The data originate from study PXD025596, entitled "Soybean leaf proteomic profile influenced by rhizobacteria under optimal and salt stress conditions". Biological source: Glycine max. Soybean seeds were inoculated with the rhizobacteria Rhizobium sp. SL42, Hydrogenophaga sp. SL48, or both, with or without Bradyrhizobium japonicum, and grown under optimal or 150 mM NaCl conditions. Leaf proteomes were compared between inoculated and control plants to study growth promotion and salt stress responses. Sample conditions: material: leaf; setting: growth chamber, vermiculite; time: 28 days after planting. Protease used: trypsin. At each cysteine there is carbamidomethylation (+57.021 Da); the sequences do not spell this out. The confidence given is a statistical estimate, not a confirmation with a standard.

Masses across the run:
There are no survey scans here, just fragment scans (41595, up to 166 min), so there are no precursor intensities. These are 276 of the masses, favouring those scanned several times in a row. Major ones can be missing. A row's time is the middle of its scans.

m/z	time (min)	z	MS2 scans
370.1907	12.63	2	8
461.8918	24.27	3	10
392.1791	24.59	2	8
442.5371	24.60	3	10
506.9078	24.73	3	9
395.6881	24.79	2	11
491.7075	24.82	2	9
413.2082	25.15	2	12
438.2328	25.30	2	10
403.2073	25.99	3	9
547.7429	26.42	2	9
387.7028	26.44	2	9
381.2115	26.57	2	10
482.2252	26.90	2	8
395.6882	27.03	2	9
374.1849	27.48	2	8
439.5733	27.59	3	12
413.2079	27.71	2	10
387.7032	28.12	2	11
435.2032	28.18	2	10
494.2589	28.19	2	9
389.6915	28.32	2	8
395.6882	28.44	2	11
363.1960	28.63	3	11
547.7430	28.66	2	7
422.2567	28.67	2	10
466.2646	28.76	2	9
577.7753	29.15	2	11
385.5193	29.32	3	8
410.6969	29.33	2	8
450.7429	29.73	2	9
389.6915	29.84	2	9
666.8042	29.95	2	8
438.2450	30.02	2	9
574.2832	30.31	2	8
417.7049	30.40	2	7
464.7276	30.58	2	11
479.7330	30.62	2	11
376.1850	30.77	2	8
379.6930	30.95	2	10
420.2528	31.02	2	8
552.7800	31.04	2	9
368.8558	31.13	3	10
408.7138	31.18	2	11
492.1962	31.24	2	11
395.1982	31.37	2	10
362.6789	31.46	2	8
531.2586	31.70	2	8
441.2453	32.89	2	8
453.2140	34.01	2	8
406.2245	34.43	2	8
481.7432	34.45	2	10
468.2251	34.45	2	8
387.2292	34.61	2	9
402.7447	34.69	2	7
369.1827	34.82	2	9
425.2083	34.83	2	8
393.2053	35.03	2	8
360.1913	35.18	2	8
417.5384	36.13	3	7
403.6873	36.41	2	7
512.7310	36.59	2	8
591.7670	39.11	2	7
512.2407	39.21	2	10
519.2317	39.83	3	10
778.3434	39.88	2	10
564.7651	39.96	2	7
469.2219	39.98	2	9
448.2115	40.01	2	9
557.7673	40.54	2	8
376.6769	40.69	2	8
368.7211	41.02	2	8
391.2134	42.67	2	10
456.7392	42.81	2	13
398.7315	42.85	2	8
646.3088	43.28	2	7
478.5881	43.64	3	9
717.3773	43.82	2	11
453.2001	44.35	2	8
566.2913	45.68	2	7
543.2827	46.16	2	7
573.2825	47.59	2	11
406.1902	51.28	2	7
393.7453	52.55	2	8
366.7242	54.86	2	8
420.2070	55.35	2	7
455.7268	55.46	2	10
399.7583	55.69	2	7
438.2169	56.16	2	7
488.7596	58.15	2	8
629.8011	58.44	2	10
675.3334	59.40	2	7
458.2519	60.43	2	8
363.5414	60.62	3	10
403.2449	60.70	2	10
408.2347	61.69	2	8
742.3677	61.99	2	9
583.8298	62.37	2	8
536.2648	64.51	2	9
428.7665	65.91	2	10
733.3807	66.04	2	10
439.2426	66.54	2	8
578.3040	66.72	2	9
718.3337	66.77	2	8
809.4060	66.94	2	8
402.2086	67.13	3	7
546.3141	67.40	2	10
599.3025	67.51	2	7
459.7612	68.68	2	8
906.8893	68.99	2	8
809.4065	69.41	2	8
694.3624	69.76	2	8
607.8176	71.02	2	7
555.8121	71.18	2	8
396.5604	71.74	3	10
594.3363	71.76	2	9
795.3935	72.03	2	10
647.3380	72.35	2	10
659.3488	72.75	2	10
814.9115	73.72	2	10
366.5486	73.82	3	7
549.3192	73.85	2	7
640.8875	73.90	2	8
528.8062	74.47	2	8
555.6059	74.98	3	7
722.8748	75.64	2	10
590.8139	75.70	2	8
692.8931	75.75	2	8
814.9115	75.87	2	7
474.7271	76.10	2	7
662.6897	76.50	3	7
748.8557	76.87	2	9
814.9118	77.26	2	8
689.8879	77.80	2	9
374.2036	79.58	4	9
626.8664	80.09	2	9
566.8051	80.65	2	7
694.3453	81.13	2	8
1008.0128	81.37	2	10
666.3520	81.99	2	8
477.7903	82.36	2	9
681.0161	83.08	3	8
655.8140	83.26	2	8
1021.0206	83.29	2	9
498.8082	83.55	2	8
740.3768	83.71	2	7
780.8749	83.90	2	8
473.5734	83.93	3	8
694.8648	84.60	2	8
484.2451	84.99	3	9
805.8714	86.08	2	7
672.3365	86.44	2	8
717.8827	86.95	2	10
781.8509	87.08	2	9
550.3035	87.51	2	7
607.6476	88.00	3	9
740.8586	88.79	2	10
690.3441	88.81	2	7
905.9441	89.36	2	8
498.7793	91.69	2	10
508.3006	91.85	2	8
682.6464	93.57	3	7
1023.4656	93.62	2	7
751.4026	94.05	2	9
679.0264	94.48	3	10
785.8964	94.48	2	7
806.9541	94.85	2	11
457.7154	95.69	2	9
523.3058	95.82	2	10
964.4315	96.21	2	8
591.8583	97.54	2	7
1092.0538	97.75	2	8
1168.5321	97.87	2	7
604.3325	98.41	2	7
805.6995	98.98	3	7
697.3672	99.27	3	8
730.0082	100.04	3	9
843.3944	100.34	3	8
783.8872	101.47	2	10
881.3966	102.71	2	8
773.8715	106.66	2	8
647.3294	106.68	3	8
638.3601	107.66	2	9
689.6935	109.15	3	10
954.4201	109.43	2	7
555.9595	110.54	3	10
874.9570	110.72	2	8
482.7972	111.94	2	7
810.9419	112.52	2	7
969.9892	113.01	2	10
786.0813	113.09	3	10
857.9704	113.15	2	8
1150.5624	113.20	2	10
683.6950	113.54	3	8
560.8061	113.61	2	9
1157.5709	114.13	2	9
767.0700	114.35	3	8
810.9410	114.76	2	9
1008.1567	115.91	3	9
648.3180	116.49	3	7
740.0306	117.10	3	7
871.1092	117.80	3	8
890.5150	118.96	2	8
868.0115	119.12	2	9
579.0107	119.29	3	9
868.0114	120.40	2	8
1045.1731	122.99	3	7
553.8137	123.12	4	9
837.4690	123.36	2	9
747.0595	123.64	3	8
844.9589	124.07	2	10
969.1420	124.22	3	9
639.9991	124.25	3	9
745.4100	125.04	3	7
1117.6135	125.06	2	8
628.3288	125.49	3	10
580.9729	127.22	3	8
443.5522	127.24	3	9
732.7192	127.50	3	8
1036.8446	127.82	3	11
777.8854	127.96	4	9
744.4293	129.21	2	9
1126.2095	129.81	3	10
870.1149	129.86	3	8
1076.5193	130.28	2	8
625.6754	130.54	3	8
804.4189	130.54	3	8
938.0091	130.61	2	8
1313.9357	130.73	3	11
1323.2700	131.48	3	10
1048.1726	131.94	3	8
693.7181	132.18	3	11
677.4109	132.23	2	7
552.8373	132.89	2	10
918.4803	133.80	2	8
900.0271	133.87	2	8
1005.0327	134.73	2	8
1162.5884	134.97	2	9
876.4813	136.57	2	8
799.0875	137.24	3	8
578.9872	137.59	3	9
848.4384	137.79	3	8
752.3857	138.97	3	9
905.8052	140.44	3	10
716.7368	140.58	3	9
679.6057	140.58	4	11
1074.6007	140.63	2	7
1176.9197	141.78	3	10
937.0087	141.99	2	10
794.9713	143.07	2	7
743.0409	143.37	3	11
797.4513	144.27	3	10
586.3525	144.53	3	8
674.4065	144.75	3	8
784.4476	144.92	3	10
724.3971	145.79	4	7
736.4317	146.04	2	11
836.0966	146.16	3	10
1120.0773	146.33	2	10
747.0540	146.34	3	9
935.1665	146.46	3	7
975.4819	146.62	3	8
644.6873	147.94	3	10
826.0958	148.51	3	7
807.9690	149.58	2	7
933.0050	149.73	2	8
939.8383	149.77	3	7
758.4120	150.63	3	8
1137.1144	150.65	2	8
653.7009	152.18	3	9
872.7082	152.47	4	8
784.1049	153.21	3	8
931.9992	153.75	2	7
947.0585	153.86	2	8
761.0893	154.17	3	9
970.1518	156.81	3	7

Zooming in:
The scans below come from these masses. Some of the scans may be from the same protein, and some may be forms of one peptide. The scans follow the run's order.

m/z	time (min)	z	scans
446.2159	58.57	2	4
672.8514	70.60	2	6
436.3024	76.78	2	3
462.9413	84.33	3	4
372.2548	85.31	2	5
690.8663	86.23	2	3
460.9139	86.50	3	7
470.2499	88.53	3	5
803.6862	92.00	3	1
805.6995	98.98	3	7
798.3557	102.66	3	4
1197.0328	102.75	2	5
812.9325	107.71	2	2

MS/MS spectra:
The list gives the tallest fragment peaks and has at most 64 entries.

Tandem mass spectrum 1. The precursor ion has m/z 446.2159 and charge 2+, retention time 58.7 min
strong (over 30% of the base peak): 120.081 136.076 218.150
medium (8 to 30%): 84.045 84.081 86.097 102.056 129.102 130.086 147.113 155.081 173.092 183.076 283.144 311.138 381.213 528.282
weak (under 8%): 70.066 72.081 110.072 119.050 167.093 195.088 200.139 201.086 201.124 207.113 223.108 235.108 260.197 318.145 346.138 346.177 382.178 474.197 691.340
Candidate sequences:
1) EAYFYAK | 99%
From: Acid phosphatase (LOC547669, A0A368UIN5) (or a close relative)
Assignments:
* 84.045 = immonium E-H2O
* 84.081 = immonium K-NH3
* 102.056 = a1
* 120.081 = immonium F
* 129.102 = y1-H2O
* 130.086 = y1-NH3
* 136.076 = immonium Y
* 147.113 = y1
* 173.092 = a2
* 183.076 = b2-H2O
* 200.139 = y2-H2O
* 201.086 = b2
* 201.124 = y2-NH3
* 207.113 = internal AY-CO
* 218.150 = y2
* 235.108 = internal AY
* 283.144 = internal YF-CO
* 311.138 = internal YF
* 346.138 = b3-H2O
* 346.177 = y5²⁺
* 381.213 = y3
* 382.178 = internal AYF
* 528.282 = y4
* 691.340 = y5

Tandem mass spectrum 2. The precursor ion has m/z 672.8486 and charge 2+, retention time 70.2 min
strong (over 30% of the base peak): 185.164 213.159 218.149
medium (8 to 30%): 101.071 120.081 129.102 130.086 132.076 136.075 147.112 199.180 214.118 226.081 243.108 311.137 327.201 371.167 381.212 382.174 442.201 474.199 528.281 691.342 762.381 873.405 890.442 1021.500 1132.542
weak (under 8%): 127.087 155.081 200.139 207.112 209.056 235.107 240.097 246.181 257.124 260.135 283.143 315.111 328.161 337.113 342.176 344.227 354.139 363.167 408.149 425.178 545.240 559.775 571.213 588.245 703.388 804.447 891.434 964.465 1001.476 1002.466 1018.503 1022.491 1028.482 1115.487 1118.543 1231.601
Candidate sequences:
1) IVNQQAYFYAK | 99%
From: Acid phosphatase (LOC547669, A0A368UIN5)
Assignments:
* 101.071 = immonium Q
* 120.081 = immonium F
* 129.102 = y1-H2O
* 130.086 = y1-NH3
* 136.075 = immonium Y
* 147.112 = y1
* 185.164 = a2
* 200.139 = y2-H2O
* 207.112 = internal AY-CO
* 213.159 = b2
* 214.118 = internal VN
* 218.149 = y2
* 235.107 = internal AY
* 243.108 = internal NQ
* 257.124 = internal QQ
* 283.143 = internal YF-CO
* 311.137 = internal YF
* 327.201 = b3
* 328.161 = internal QQA
* 342.176 = internal VNQ
* 363.167 = internal QAY
* 371.167 = internal NQQ
* 381.212 = y3
* 382.174 = internal AYF
* 442.201 = internal NQQA
* 474.199 = internal YFY
* 528.281 = y4
* 545.240 = internal AYFY
* 691.342 = y5
* 762.381 = y6
* 873.405 = y7-NH3
* 890.442 = y7
* 1001.476 = y8-NH3
* 1018.503 = y8
* 1132.542 = y9
* 1231.601 = y10

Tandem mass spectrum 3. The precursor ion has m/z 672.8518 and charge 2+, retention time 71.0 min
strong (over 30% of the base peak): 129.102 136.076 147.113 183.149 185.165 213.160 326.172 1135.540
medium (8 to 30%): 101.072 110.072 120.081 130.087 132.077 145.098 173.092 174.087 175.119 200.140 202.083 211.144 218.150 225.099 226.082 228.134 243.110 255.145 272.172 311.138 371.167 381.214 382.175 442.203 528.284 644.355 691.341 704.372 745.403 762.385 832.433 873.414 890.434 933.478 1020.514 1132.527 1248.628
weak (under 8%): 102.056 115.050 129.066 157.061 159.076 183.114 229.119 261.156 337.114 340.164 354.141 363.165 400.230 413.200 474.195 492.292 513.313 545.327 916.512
Same precursor as scan 2. Recurring here: scan 2's y1, y2, y3, y4, y5, y6, y7 and y9.
Candidate sequences:
1) IVNQQAYFYAK | 99%
From: Acid phosphatase (LOC547669, A0A368UIN5)
Assignments:
* 101.072 = immonium Q
* 120.081 = immonium F
* 129.102 = y1-H2O
* 130.087 = y1-NH3
* 136.076 = immonium Y
* 147.113 = y1
* 185.165 = a2
* 200.140 = y2-H2O
* 213.160 = b2
* 218.150 = y2
* 363.165 = internal QAY
* 371.167 = internal NQQ
* 381.214 = y3
* 382.175 = internal AYF
* 442.203 = internal NQQA
* 528.284 = y4
* 691.341 = y5
* 762.385 = y6
* 873.414 = y7-NH3
* 890.434 = y7
* 1132.527 = y9

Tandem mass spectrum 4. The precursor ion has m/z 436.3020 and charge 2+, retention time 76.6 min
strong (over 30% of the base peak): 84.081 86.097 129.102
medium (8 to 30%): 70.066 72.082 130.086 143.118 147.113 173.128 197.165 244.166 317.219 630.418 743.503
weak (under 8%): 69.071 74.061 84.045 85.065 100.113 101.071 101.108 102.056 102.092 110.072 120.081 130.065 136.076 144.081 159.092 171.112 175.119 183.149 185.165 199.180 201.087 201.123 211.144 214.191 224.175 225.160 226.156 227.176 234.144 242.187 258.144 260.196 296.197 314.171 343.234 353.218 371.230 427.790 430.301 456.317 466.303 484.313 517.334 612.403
Candidate sequences:
1) KLLSLGIK | 99%
From: Acid phosphatase (LOC547669, A0A368UIN5)
Assignments:
* 84.081 = immonium K-NH3
* 86.097 = immonium L/I
* 101.108 = a1
* 129.102 = y1-H2O
* 130.086 = y1-NH3
* 147.113 = y1
* 214.191 = a2
* 224.175 = b2-H2O
* 225.160 = b2-NH3
* 242.187 = b2
* 258.144 = internal SLG
* 260.196 = y2
* 317.219 = y3
* 371.230 = internal LSLG
* 427.790 = p-NH3²⁺
* 430.301 = y4
* 517.334 = y5
* 612.403 = b6
* 630.418 = y6
* 743.503 = y7

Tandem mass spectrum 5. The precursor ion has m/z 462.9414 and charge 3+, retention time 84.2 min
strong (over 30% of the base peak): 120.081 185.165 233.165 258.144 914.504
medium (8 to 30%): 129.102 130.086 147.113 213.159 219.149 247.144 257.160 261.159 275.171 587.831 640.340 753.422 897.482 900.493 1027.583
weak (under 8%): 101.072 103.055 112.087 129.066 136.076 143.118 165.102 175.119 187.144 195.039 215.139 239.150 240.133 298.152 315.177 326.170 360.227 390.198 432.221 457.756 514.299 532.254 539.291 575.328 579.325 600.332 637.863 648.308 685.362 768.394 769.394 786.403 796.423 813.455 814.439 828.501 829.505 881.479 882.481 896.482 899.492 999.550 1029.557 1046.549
Candidate sequences:
1) IVFITGRPLDQK | 99%
From: Acid phosphatase (LOC547669, A0A368UIN5)
Assignments:
* 101.072 = immonium Q
* 112.087 = immonium R-NH3
* 120.081 = immonium F
* 129.102 = y1-H2O
* 130.086 = y1-NH3
* 147.113 = y1
* 185.165 = a2
* 187.144 = internal IT-CO
* 213.159 = b2
* 215.139 = internal IT
* 219.149 = internal VF-CO
* 233.165 = internal FI-CO
* 247.144 = internal VF
* 257.160 = y2-H2O
* 258.144 = y2-NH3
* 261.159 = internal FI
* 275.171 = y2
* 315.177 = internal TGR
* 326.170 = internal PLD
* 360.227 = b3
* 390.198 = y3
* 457.756 = y8²⁺
* 514.299 = y9²⁺
* 587.831 = y10²⁺
* 600.332 = y5
* 796.423 = y7-NH3
* 813.455 = y7
* 897.482 = y8-NH3
* 914.504 = y8
* 1027.583 = y9

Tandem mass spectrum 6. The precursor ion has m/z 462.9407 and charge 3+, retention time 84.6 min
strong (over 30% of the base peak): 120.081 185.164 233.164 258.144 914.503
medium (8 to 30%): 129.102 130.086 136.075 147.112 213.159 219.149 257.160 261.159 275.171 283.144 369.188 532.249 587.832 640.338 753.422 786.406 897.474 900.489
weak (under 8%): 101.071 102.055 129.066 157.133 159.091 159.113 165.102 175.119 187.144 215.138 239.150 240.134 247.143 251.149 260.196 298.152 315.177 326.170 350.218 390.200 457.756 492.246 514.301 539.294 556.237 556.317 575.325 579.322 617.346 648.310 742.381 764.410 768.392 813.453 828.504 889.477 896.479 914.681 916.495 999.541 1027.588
The same precursor as scan 5 and at about the same time. Shared peaks include that scan's y2, y3, y7, y8, y8²⁺, y9, y9²⁺ and y10²⁺.
Candidate sequences:
1) IVFITGRPLDQK | 99%
From: Acid phosphatase (LOC547669, A0A368UIN5)
Assignments:
* 101.071 = immonium Q
* 120.081 = immonium F
* 129.102 = y1-H2O
* 130.086 = y1-NH3
* 147.112 = y1
* 185.164 = a2
* 187.144 = internal IT-CO
* 213.159 = b2
* 215.138 = internal IT
* 219.149 = internal VF-CO
* 233.164 = internal FI-CO
* 247.143 = internal VF
* 257.160 = y2-H2O
* 258.144 = y2-NH3
* 261.159 = internal FI
* 275.171 = y2
* 315.177 = internal TGR
* 326.170 = internal PLD
* 390.200 = y3
* 457.756 = y8²⁺
* 514.301 = y9²⁺
* 579.322 = y10-NH3²⁺
* 587.832 = y10²⁺
* 813.453 = y7
* 897.474 = y8-NH3
* 914.503 = y8
* 1027.588 = y9

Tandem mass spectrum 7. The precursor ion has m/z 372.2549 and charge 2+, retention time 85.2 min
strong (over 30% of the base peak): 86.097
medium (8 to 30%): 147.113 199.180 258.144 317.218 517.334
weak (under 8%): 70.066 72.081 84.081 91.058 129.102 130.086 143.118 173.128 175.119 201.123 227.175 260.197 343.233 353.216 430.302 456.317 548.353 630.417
Against scan 4, the neutral mass is about 128.09 Da lighter. Shared peaks include that scan's y1, y2, y3, y4, y5 and y6.
Candidate sequences:
1) LLSLGIK | 99%
From: Acid phosphatase (LOC547669, A0A368UIN5)
Assignments:
* 84.081 = immonium K-NH3
* 86.097 = immonium L/I
* 129.102 = y1-H2O
* 130.086 = y1-NH3
* 147.113 = y1
* 173.128 = internal LS-CO
* 199.180 = a2
* 201.123 = internal LS
* 227.175 = b2
* 258.144 = internal SLG
* 260.197 = y2
* 317.218 = y3
* 430.302 = y4
* 517.334 = y5
* 630.417 = y6

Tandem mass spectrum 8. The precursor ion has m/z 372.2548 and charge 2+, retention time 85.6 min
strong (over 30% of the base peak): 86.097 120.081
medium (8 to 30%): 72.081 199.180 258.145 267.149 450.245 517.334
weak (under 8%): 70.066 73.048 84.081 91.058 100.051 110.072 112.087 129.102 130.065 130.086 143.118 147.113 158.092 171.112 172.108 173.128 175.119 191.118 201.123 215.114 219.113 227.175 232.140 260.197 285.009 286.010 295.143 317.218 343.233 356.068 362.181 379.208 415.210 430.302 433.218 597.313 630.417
The same precursor as scan 7 and at about the same time. The peaks in common include that scan's b2, y1, y2, y3, y4, y5 and y6.
Candidate sequences:
1) LLSLGIK | 99%
From: Acid phosphatase (LOC547669, A0A368UIN5)
Assignments:
* 84.081 = immonium K-NH3
* 86.097 = immonium L/I
* 129.102 = y1-H2O
* 130.086 = y1-NH3
* 147.113 = y1
* 199.180 = a2
* 227.175 = b2
* 258.145 = internal SLG
* 260.197 = y2
* 317.218 = y3
* 430.302 = y4
* 517.334 = y5
* 630.417 = y6

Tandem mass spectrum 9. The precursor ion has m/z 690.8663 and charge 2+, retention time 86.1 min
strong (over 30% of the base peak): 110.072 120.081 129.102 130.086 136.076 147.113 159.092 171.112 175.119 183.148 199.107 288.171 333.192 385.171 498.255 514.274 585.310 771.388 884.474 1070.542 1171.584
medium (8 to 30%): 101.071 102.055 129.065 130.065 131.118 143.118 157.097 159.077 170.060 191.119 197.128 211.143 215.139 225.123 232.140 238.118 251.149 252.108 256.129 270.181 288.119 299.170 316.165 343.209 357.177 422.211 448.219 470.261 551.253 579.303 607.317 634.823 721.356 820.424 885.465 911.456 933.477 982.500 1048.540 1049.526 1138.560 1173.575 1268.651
Candidate sequences:
1) LGVEAHNVIDWK | 99%
From: Acid phosphatase (LOC547669, A0A368UIN5)
Assignments:
* 102.055 = immonium E
* 110.072 = immonium H
* 129.102 = y1-H2O
* 130.086 = y1-NH3
* 143.118 = a2
* 147.113 = y1
* 159.092 = immonium W
* 171.112 = b2
* 270.181 = b3
* 316.165 = y2-NH3
* 333.192 = y2
* 357.177 = internal GVEA
* 422.211 = internal AHNV
* 448.219 = y3
* 470.261 = b5
* 607.317 = b6
* 721.356 = b7
* 820.424 = b8
* 911.456 = y7
* 982.500 = y8
* 1048.540 = b10
Likely also present: IPTGELWAGNPAR [z=2] - y1 175.119, b2 211.143, y3 343.209, b5 498.255, y5 514.274, y6 585.310, y7 771.388, y8 884.474, y10 1070.542, y11 1171.584

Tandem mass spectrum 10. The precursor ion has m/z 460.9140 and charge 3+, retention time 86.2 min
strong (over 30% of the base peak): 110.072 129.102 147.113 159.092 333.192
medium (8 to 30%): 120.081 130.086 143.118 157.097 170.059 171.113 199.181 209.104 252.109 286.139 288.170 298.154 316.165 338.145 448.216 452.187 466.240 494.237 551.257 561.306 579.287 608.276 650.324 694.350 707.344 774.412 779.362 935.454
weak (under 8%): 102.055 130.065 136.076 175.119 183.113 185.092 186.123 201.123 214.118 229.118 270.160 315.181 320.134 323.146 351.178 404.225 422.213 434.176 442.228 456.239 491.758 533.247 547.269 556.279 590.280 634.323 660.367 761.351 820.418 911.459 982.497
The same neutral mass as scan 9, in a different charge state and at about the same time. Shared peaks include that scan's b2, b8, y1, y2, y3, y7 and y8.
Candidate sequences:
1) LGVEAHNVIDWK | 99%
From: Acid phosphatase (LOC547669, A0A368UIN5)
Assignments:
* 102.055 = immonium E
* 110.072 = immonium H
* 129.102 = y1-H2O
* 130.086 = y1-NH3
* 143.118 = a2
* 147.113 = y1
* 157.097 = internal GV
* 159.092 = immonium W
* 171.113 = b2
* 186.123 = internal NV-CO
* 201.123 = internal VE-CO
* 209.104 = internal AH
* 214.118 = internal NV
* 229.118 = internal VE
* 252.109 = internal HN
* 286.139 = internal GVE
* 315.181 = y2-H2O
* 316.165 = y2-NH3
* 320.134 = internal EAH-H2O
* 323.146 = internal AHN
* 333.192 = y2
* 338.145 = internal EAH
* 351.178 = internal HNV
* 422.213 = internal AHNV
* 442.228 = internal NVID
* 448.216 = y3
* 452.187 = internal EAHN
* 456.239 = y7²⁺
* 491.758 = y8²⁺
* 547.269 = y9-H2O²⁺
* 556.279 = y9²⁺
* 561.306 = y4
* 634.323 = y11²⁺
* 660.367 = y5
* 774.412 = y6
* 820.418 = b8
* 911.459 = y7
* 982.497 = y8

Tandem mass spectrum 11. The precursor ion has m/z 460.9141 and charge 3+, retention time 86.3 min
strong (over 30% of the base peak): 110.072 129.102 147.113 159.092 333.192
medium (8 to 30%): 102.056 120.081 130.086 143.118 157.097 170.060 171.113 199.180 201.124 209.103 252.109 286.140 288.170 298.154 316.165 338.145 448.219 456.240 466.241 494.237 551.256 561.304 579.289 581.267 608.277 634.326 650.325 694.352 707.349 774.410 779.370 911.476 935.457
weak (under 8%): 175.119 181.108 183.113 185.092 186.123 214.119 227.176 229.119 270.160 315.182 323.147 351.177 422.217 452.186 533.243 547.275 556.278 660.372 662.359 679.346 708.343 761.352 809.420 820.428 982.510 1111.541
Same precursor as scan 10 and at about the same time. Shared peaks include scan 10's y4, y5, y6, y7, y7²⁺, y8, y9²⁺ and y11²⁺.
Candidate sequences:
1) LGVEAHNVIDWK | 99%
From: Acid phosphatase (LOC547669, A0A368UIN5)
Assignments:
* 102.056 = immonium E
* 110.072 = immonium H
* 129.102 = y1-H2O
* 130.086 = y1-NH3
* 143.118 = a2
* 147.113 = y1
* 157.097 = internal GV
* 159.092 = immonium W
* 171.113 = b2
* 181.108 = internal AH-CO
* 186.123 = internal NV-CO
* 201.124 = internal VE-CO
* 209.103 = internal AH
* 214.119 = internal NV
* 229.119 = internal VE
* 252.109 = internal HN
* 286.140 = internal GVE
* 315.182 = y2-H2O
* 316.165 = y2-NH3
* 323.147 = internal AHN
* 333.192 = y2
* 338.145 = internal EAH
* 351.177 = internal HNV
* 422.217 = internal AHNV
* 448.219 = y3
* 452.186 = internal EAHN
* 456.240 = y7²⁺
* 547.275 = y9-H2O²⁺
* 556.278 = y9²⁺
* 561.304 = y4
* 634.326 = y11²⁺
* 660.372 = y5
* 774.410 = y6
* 820.428 = b8
* 911.476 = y7
* 982.510 = y8

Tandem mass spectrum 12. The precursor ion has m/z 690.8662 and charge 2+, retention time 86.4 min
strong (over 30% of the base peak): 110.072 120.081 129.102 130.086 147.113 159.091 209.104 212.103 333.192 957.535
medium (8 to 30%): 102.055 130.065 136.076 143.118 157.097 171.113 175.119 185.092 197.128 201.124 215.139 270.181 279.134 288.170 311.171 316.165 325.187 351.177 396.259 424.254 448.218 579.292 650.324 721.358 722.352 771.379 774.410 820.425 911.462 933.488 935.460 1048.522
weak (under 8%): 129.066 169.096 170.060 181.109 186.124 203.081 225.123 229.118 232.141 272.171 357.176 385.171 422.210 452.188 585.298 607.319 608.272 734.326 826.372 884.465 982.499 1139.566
Same precursor as scan 9 and at about the same time. Recurring here: that scan's b7, b8, b10, y1, y2, y3, y7 and y8.
Candidate sequences:
1) LGVEAHNVIDWK | 99%
From: Acid phosphatase (LOC547669, A0A368UIN5)
Assignments:
* 102.055 = immonium E
* 110.072 = immonium H
* 129.102 = y1-H2O
* 130.086 = y1-NH3
* 143.118 = a2
* 147.113 = y1
* 157.097 = internal GV
* 159.091 = immonium W
* 171.113 = b2
* 181.109 = internal AH-CO
* 201.124 = internal VE-CO
* 209.104 = internal AH
* 229.118 = internal VE
* 270.181 = b3
* 316.165 = y2-NH3
* 333.192 = y2
* 351.177 = internal HNV
* 357.176 = internal GVEA
* 422.210 = internal AHNV
* 448.218 = y3
* 452.188 = internal EAHN
* 607.319 = b6
* 721.358 = b7
* 774.410 = y6
* 820.425 = b8
* 911.462 = y7
* 982.499 = y8
* 1048.522 = b10

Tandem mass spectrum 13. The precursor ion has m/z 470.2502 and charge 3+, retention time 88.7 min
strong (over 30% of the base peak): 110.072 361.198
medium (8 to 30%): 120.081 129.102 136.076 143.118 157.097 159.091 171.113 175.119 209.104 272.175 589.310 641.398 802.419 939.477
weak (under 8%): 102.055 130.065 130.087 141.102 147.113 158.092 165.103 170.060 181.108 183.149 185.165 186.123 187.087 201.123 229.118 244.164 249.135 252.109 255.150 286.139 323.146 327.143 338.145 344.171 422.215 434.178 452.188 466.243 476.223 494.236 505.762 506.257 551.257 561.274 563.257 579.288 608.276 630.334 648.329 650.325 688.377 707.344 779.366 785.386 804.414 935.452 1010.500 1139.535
Candidate sequences:
1) LGVEAHNVIDWR | 99%
From: a variant or close relative of Acid phosphatase (LOC547669, A0A368UIN5)
Assignments:
* 102.055 = immonium E
* 110.072 = immonium H
* 129.102 = internal GV-CO
* 143.118 = a2
* 157.097 = internal GV
* 158.092 = y1-NH3
* 159.091 = immonium W
* 171.113 = b2
* 175.119 = y1
* 181.108 = internal AH-CO
* 201.123 = internal VE-CO
* 209.104 = internal AH
* 229.118 = internal VE
* 252.109 = internal HN
* 286.139 = internal GVE
* 323.146 = internal AHN
* 338.145 = internal EAH
* 344.171 = y2-NH3
* 361.198 = y2
* 422.215 = internal AHNV
* 452.188 = internal EAHN
* 476.223 = y3
* 505.762 = y8²⁺
* 561.274 = y9-H2O²⁺
* 589.310 = y4
* 648.329 = y11²⁺
* 688.377 = y5
* 785.386 = y6-NH3
* 802.419 = y6
* 939.477 = y7

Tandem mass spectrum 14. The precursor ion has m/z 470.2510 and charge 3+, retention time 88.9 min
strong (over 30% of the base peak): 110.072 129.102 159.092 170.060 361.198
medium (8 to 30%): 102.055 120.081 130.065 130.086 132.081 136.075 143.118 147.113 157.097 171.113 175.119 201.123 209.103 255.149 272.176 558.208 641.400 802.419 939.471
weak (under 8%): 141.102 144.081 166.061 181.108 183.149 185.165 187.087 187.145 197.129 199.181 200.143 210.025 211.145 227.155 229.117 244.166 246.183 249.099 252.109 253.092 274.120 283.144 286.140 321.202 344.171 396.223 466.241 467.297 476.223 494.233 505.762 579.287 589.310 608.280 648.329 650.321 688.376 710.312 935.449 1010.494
The same precursor as scan 13 and at about the same time. Recurring here: that scan's y2, y3, y4, y5, y6, y7, y8²⁺ and y11²⁺.
Candidate sequences:
1) LGVEAHNVIDWR | 99%
From: a variant or close relative of Acid phosphatase (LOC547669, A0A368UIN5)
Assignments:
* 102.055 = immonium E
* 110.072 = immonium H
* 129.102 = internal GV-CO
* 143.118 = a2
* 157.097 = internal GV
* 159.092 = immonium W
* 171.113 = b2
* 175.119 = y1
* 181.108 = internal AH-CO
* 201.123 = internal VE-CO
* 209.103 = internal AH
* 229.117 = internal VE
* 252.109 = internal HN
* 286.140 = internal GVE
* 344.171 = y2-NH3
* 361.198 = y2
* 476.223 = y3
* 505.762 = y8²⁺
* 589.310 = y4
* 648.329 = y11²⁺
* 688.376 = y5
* 802.419 = y6
* 939.471 = y7

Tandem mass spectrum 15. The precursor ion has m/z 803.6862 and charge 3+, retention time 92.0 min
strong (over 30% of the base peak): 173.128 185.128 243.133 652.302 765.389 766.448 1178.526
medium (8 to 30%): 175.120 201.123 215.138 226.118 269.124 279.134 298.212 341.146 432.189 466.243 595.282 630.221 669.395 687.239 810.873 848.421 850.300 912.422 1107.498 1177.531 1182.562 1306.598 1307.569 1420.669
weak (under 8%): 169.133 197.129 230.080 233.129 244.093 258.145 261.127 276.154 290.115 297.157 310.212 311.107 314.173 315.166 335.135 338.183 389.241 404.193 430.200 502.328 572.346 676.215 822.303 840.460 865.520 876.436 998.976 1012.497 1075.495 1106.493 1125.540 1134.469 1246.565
Candidate sequences:
1) TVPQDCEGYIGNYM(ox)LGEQYR | 99%
From: Acid phosphatase (LOC547669, A0A368UIN5)
Assignments:
* 173.128 = a2
* 175.120 = y1
* 201.123 = b2
* 335.135 = internal GNY
* 338.183 = y2
* 341.146 = internal PQD
* 466.243 = y3
* 595.282 = y4
* 630.221 = internal PQDCE
* 652.302 = y5
* 687.239 = internal PQDCEG
* 765.389 = y6
* 848.421 = y7-CH4SO
* 912.422 = y7
* 1075.495 = y8
* 1125.540 = y9-CH4SO
* 1182.562 = y10-CH4SO
* 1246.565 = y10

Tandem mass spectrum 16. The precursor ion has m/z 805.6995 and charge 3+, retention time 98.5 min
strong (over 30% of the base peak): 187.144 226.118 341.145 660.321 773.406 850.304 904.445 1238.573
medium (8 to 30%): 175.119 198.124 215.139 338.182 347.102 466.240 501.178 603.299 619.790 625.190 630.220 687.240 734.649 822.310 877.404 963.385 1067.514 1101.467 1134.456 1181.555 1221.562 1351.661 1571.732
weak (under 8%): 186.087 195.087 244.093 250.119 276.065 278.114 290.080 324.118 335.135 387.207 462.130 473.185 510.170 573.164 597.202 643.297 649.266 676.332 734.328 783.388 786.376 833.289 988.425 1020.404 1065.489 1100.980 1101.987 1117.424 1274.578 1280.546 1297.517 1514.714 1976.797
Candidate sequences:
1) TIPQDCEGYIGNYMLGHQYR | 99%
From: a variant or close relative of Acid phosphatase (LOC547669, A0A368UIN5)
Assignments:
* 175.119 = y1
* 187.144 = a2
* 195.087 = internal GH
* 198.124 = internal PQ-CO
* 215.139 = b2
* 226.118 = internal PQ
* 244.093 = internal QD
* 250.119 = internal NY-CO
* 276.065 = internal DC
* 278.114 = internal NY
* 290.080 = internal CE
* 335.135 = internal GNY
* 338.182 = y2
* 341.145 = internal PQD
* 347.102 = internal CEG
* 387.207 = y6²⁺
* 462.130 = internal DCEG
* 466.240 = y3
* 501.178 = internal PQDC
* 603.299 = y4
* 619.790 = y10²⁺
* 630.220 = internal PQDCE
* 643.297 = y5-NH3
* 660.321 = y5
* 676.332 = y11²⁺
* 687.240 = internal PQDCEG
* 773.406 = y6
* 786.376 = y13²⁺
* 904.445 = y7
* 988.425 = y16²⁺
* 1067.514 = y8
* 1100.980 = y18²⁺
* 1181.555 = y9
* 1238.573 = y10
* 1351.661 = y11
* 1514.714 = y12
* 1571.732 = y13

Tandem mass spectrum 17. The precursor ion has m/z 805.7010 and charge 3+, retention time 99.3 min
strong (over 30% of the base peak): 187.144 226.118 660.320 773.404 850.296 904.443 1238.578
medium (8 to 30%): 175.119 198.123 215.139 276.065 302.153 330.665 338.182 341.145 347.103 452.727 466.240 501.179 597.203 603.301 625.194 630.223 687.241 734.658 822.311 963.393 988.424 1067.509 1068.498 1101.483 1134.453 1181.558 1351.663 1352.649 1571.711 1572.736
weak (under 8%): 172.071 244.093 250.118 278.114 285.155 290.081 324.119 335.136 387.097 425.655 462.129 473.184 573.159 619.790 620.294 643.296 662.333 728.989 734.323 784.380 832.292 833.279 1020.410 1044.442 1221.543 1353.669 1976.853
The same precursor as scan 16. Shared peaks include scan 16's y6, y7, y8, y9, y10, y10²⁺, y11 and y16²⁺.
Candidate sequences:
1) TIPQDCEGYIGNYMLGHQYR | 99%
From: a variant or close relative of Acid phosphatase (LOC547669, A0A368UIN5)
Assignments:
* 172.071 = internal GN
* 175.119 = y1
* 187.144 = a2
* 198.123 = internal PQ-CO
* 215.139 = b2
* 226.118 = internal PQ
* 244.093 = internal QD
* 250.118 = internal NY-CO
* 276.065 = internal DC
* 278.114 = internal NY
* 285.155 = internal IGN
* 290.081 = internal CE
* 302.153 = y4²⁺
* 330.665 = y5²⁺
* 335.136 = internal GNY
* 338.182 = y2
* 341.145 = internal PQD
* 347.103 = internal CEG
* 452.727 = y7²⁺
* 462.129 = internal DCEG
* 466.240 = y3
* 501.179 = internal PQDC
* 603.301 = y4
* 619.790 = y10²⁺
* 620.294 = y10²⁺ iso1
* 630.223 = internal PQDCE
* 643.296 = y5-NH3
* 660.320 = y5
* 687.241 = internal PQDCEG
* 734.323 = y18³⁺
* 773.404 = y6
* 904.443 = y7
* 988.424 = y16²⁺
* 1067.509 = y8
* 1181.558 = y9
* 1221.543 = y10-NH3
* 1238.578 = y10
* 1351.663 = y11

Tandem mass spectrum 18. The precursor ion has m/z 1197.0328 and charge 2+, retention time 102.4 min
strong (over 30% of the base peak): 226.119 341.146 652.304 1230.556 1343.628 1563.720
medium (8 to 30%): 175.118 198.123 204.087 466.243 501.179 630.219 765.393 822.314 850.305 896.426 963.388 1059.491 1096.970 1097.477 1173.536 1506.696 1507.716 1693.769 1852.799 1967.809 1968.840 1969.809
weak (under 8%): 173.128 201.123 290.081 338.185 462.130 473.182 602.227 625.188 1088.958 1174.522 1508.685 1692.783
Relative to scan 15, this peptide measures about 15.99 Da lighter. Shared peaks include scan 15's b2, y1, y2, y3, y5 and y6. Shifted by that mass: that scan's y7 to 896.426, y8 to 1059.491, y10 to 1230.556.
Candidate sequences:
1) TVPQDCEGYIGNYMLGEQYR | 99%
From: Acid phosphatase (LOC547669, A0A368UIN5)
Assignments:
* 173.128 = a2
* 175.118 = y1
* 198.123 = internal PQ-CO
* 201.123 = b2
* 226.119 = internal PQ
* 290.081 = internal CE
* 338.185 = y2
* 341.146 = internal PQD
* 462.130 = internal DCEG
* 466.243 = y3
* 501.179 = internal PQDC
* 630.219 = internal PQDCE
* 652.304 = y5
* 765.393 = y6
* 896.426 = y7
* 1059.491 = y8
* 1096.970 = y18²⁺
* 1097.477 = y18²⁺ iso1
* 1173.536 = y9
* 1230.556 = y10
* 1343.628 = y11
* 1506.696 = y12
* 1563.720 = y13
* 1692.783 = y14
* 1852.799 = y15
* 1967.809 = y16

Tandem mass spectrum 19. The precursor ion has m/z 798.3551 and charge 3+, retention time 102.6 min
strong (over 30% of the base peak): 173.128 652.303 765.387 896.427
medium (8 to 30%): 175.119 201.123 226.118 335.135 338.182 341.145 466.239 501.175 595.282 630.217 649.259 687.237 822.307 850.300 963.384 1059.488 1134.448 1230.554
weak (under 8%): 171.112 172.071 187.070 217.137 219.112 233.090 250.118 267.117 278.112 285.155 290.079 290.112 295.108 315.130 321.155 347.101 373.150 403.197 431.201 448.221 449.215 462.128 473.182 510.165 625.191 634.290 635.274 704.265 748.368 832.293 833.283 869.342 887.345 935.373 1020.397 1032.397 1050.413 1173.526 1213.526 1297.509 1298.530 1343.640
Same neutral mass as scan 18, at another charge and at about the same time. Shared peaks include scan 18's y3, y5, y6, y7, y8, y9, y10 and y11.
Candidate sequences:
1) TVPQDCEGYIGNYMLGEQYR | 99%
From: Acid phosphatase (LOC547669, A0A368UIN5)
Assignments:
* 171.112 = internal IG
* 172.071 = internal GN
* 173.128 = a2
* 175.119 = y1
* 187.070 = internal EG
* 201.123 = b2
* 226.118 = internal PQ
* 250.118 = internal NY-CO
* 267.117 = internal YM-CO
* 278.112 = internal NY
* 285.155 = internal IGN
* 290.079 = internal CE
* 295.108 = internal YM
* 315.130 = internal GEQ
* 321.155 = y2-NH3
* 335.135 = internal GNY
* 338.182 = y2
* 341.145 = internal PQD
* 347.101 = internal CEG
* 448.221 = internal YIGN
* 449.215 = y3-NH3
* 462.128 = internal DCEG
* 466.239 = y3
* 501.175 = internal PQDC
* 510.165 = internal CEGY
* 595.282 = y4
* 630.217 = internal PQDCE
* 634.290 = y5-H2O
* 635.274 = y5-NH3
* 652.303 = y5
* 687.237 = internal PQDCEG
* 765.387 = y6
* 869.342 = b8-H2O
* 887.345 = b8
* 896.427 = y7
* 1032.397 = b9-H2O
* 1050.413 = b9
* 1059.488 = y8
* 1173.526 = y9
* 1213.526 = y10-NH3
* 1230.554 = y10
* 1343.640 = y11

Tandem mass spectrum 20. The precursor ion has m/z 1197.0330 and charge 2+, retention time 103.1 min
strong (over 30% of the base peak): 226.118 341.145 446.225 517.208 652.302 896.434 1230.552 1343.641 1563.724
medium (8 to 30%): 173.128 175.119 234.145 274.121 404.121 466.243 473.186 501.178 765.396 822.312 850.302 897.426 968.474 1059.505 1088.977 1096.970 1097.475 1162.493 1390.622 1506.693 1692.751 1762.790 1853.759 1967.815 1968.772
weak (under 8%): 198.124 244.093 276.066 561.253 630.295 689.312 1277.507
Same precursor as scan 18. The peaks in common include that scan's y8, y10, y11, y12, y13, y14, y16 and y18²⁺.
Candidate sequences:
1) TVPQDCEGYIGNYMLGEQYR | 99%
From: Acid phosphatase (LOC547669, A0A368UIN5)
Assignments:
* 173.128 = a2
* 175.119 = y1
* 198.124 = internal PQ-CO
* 226.118 = internal PQ
* 244.093 = internal QD
* 276.066 = internal DC
* 341.145 = internal PQD
* 404.121 = internal QDC
* 466.243 = y3
* 501.178 = internal PQDC
* 652.302 = y5
* 765.396 = y6
* 896.434 = y7
* 1059.505 = y8
* 1096.970 = y18²⁺
* 1230.552 = y10
* 1343.641 = y11
* 1506.693 = y12
* 1563.724 = y13
* 1692.751 = y14
* 1967.815 = y16

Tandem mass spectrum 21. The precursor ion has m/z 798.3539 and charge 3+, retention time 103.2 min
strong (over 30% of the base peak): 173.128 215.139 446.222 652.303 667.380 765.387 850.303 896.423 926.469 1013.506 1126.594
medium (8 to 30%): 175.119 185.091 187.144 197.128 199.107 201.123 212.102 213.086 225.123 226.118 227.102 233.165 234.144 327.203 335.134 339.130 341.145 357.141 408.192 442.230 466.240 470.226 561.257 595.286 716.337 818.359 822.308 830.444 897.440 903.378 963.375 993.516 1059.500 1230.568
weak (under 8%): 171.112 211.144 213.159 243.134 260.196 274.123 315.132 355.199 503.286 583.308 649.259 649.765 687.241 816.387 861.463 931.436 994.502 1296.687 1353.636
The same precursor as scan 19. Shared peaks include that scan's y1, y3, y4, y5, y6, y7, y8 and y10.
Candidate sequences:
1) TVPQDCEGYIGNYMLGEQYR | 90%
From: Acid phosphatase (LOC547669, A0A368UIN5)
Assignments:
* 173.128 = a2
* 175.119 = y1
* 201.123 = b2
* 335.134 = internal GNY
* 341.145 = internal PQD
* 408.192 = internal YML
* 466.240 = y3
* 595.286 = y4
* 652.303 = y5
* 687.241 = internal PQDCEG
* 765.387 = y6
* 896.423 = y7
* 1059.500 = y8
* 1230.568 = y10

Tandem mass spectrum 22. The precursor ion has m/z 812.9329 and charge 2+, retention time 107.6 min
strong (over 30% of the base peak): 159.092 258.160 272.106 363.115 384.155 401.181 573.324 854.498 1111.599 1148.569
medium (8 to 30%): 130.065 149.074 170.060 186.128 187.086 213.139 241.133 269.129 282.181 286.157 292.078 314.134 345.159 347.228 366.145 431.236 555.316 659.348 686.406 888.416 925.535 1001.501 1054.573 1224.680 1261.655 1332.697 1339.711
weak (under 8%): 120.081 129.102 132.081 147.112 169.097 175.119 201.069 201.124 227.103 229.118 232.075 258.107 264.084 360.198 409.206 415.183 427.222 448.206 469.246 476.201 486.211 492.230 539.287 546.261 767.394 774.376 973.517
Candidate sequences:
1) WVDLGEAPALPESLK | 99%
From: Acid phosphatase (LOC547669, A0A368UIN5)
Assignments:
* 129.102 = y1-H2O
* 147.112 = y1
* 159.092 = immonium W
* 169.097 = internal AP
* 201.124 = internal SL
* 227.103 = internal PE
* 229.118 = internal DL
* 258.107 = internal GEA
* 258.160 = a2
* 282.181 = internal PAL
* 286.157 = b2
* 314.134 = internal PES
* 347.228 = y3
* 401.181 = b3
* 415.183 = internal DLGE
* 427.222 = internal LPES
* 555.316 = y5-H2O
* 573.324 = y5
* 686.406 = y6
* 854.498 = y8
* 925.535 = y9
* 1054.573 = y10
* 1111.599 = y11
* 1224.680 = y12
* 1339.711 = y13
Likely also present: MCALFINDLDAGAGR [z=2] - y1 175.119, b2 292.078, y4 360.198, b3 363.115, y5 431.236, b4 476.201, y6 546.261, y7 659.348, y8 774.376, y9 888.416, y10 1001.501, y11 1148.569, y12 1261.655, y13 1332.697

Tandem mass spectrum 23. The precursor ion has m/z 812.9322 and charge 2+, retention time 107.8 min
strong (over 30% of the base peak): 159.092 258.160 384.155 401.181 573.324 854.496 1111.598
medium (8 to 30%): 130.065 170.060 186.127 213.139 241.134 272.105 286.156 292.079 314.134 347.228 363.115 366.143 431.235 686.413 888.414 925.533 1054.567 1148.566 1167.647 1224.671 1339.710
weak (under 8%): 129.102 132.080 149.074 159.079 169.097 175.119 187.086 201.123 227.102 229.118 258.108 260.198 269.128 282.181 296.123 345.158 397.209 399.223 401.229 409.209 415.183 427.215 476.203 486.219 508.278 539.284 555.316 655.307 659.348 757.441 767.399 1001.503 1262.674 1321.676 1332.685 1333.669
Same precursor as scan 22 and at about the same time. The peaks in common include scan 22's y5, y6, y8, y9, y10, y11, y12 and y13.
Candidate sequences:
1) WVDLGEAPALPESLK | 99%
From: Acid phosphatase (LOC547669, A0A368UIN5)
Assignments:
* 129.102 = y1-H2O
* 159.092 = immonium W
* 169.097 = internal AP
* 201.123 = internal SL
* 227.102 = internal PE
* 229.118 = internal DL
* 258.108 = internal GEA
* 258.160 = a2
* 260.198 = y2
* 282.181 = internal PAL
* 286.156 = b2
* 296.123 = internal PES-H2O
* 314.134 = internal PES
* 347.228 = y3
* 401.181 = b3
* 415.183 = internal DLGE
* 427.215 = internal LPES
* 508.278 = internal PALPE
* 555.316 = y5-H2O
* 573.324 = y5
* 686.413 = y6
* 757.441 = y7
* 854.496 = y8
* 925.533 = y9
* 1054.567 = y10
* 1111.598 = y11
* 1224.671 = y12
* 1339.710 = y13
Likely also present: MCALFINDLDAGAGR [z=2] - y1 175.119, b2 292.079, b3 363.115, y5 431.235, y7 659.348, y9 888.414, y10 1001.503, y11 1148.566, y13 1332.685

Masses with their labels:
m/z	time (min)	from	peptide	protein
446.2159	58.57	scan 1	EAYFYAK	Acid phosphatase (A0A368UIN5) (or a close relative)
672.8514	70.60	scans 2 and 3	IVNQQAYFYAK	Acid phosphatase (A0A368UIN5)
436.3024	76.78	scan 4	KLLSLGIK	Acid phosphatase (A0A368UIN5)
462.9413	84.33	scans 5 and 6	IVFITGRPLDQK	Acid phosphatase (A0A368UIN5)
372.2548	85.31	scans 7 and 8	LLSLGIK	Acid phosphatase (A0A368UIN5)
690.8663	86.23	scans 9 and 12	LGVEAHNVIDWK	Acid phosphatase (A0A368UIN5)
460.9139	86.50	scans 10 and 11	LGVEAHNVIDWK	Acid phosphatase (A0A368UIN5)
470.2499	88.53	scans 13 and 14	LGVEAHNVIDWR	a variant or close relative of Acid phosphatase (A0A368UIN5)
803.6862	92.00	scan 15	TVPQDCEGYIGNYM(ox)LGEQYR	Acid phosphatase (A0A368UIN5)
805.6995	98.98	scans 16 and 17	TIPQDCEGYIGNYMLGHQYR	a variant or close relative of Acid phosphatase (A0A368UIN5)
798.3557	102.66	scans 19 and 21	TVPQDCEGYIGNYMLGEQYR	Acid phosphatase (A0A368UIN5)
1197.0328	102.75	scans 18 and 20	TVPQDCEGYIGNYMLGEQYR	Acid phosphatase (A0A368UIN5)
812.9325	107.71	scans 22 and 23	WVDLGEAPALPESLK	Acid phosphatase (A0A368UIN5)

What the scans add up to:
- Scans 1, 2, 3, 4, 5, 6, 7, 8, 9, 10, 11, 12, 13, 14, 15, 16, 17, 18, 19, 20, 21, 22 and 23: 10 peptides of Acid phosphatase (LOC547669, A0A368UIN5) or of its close relatives.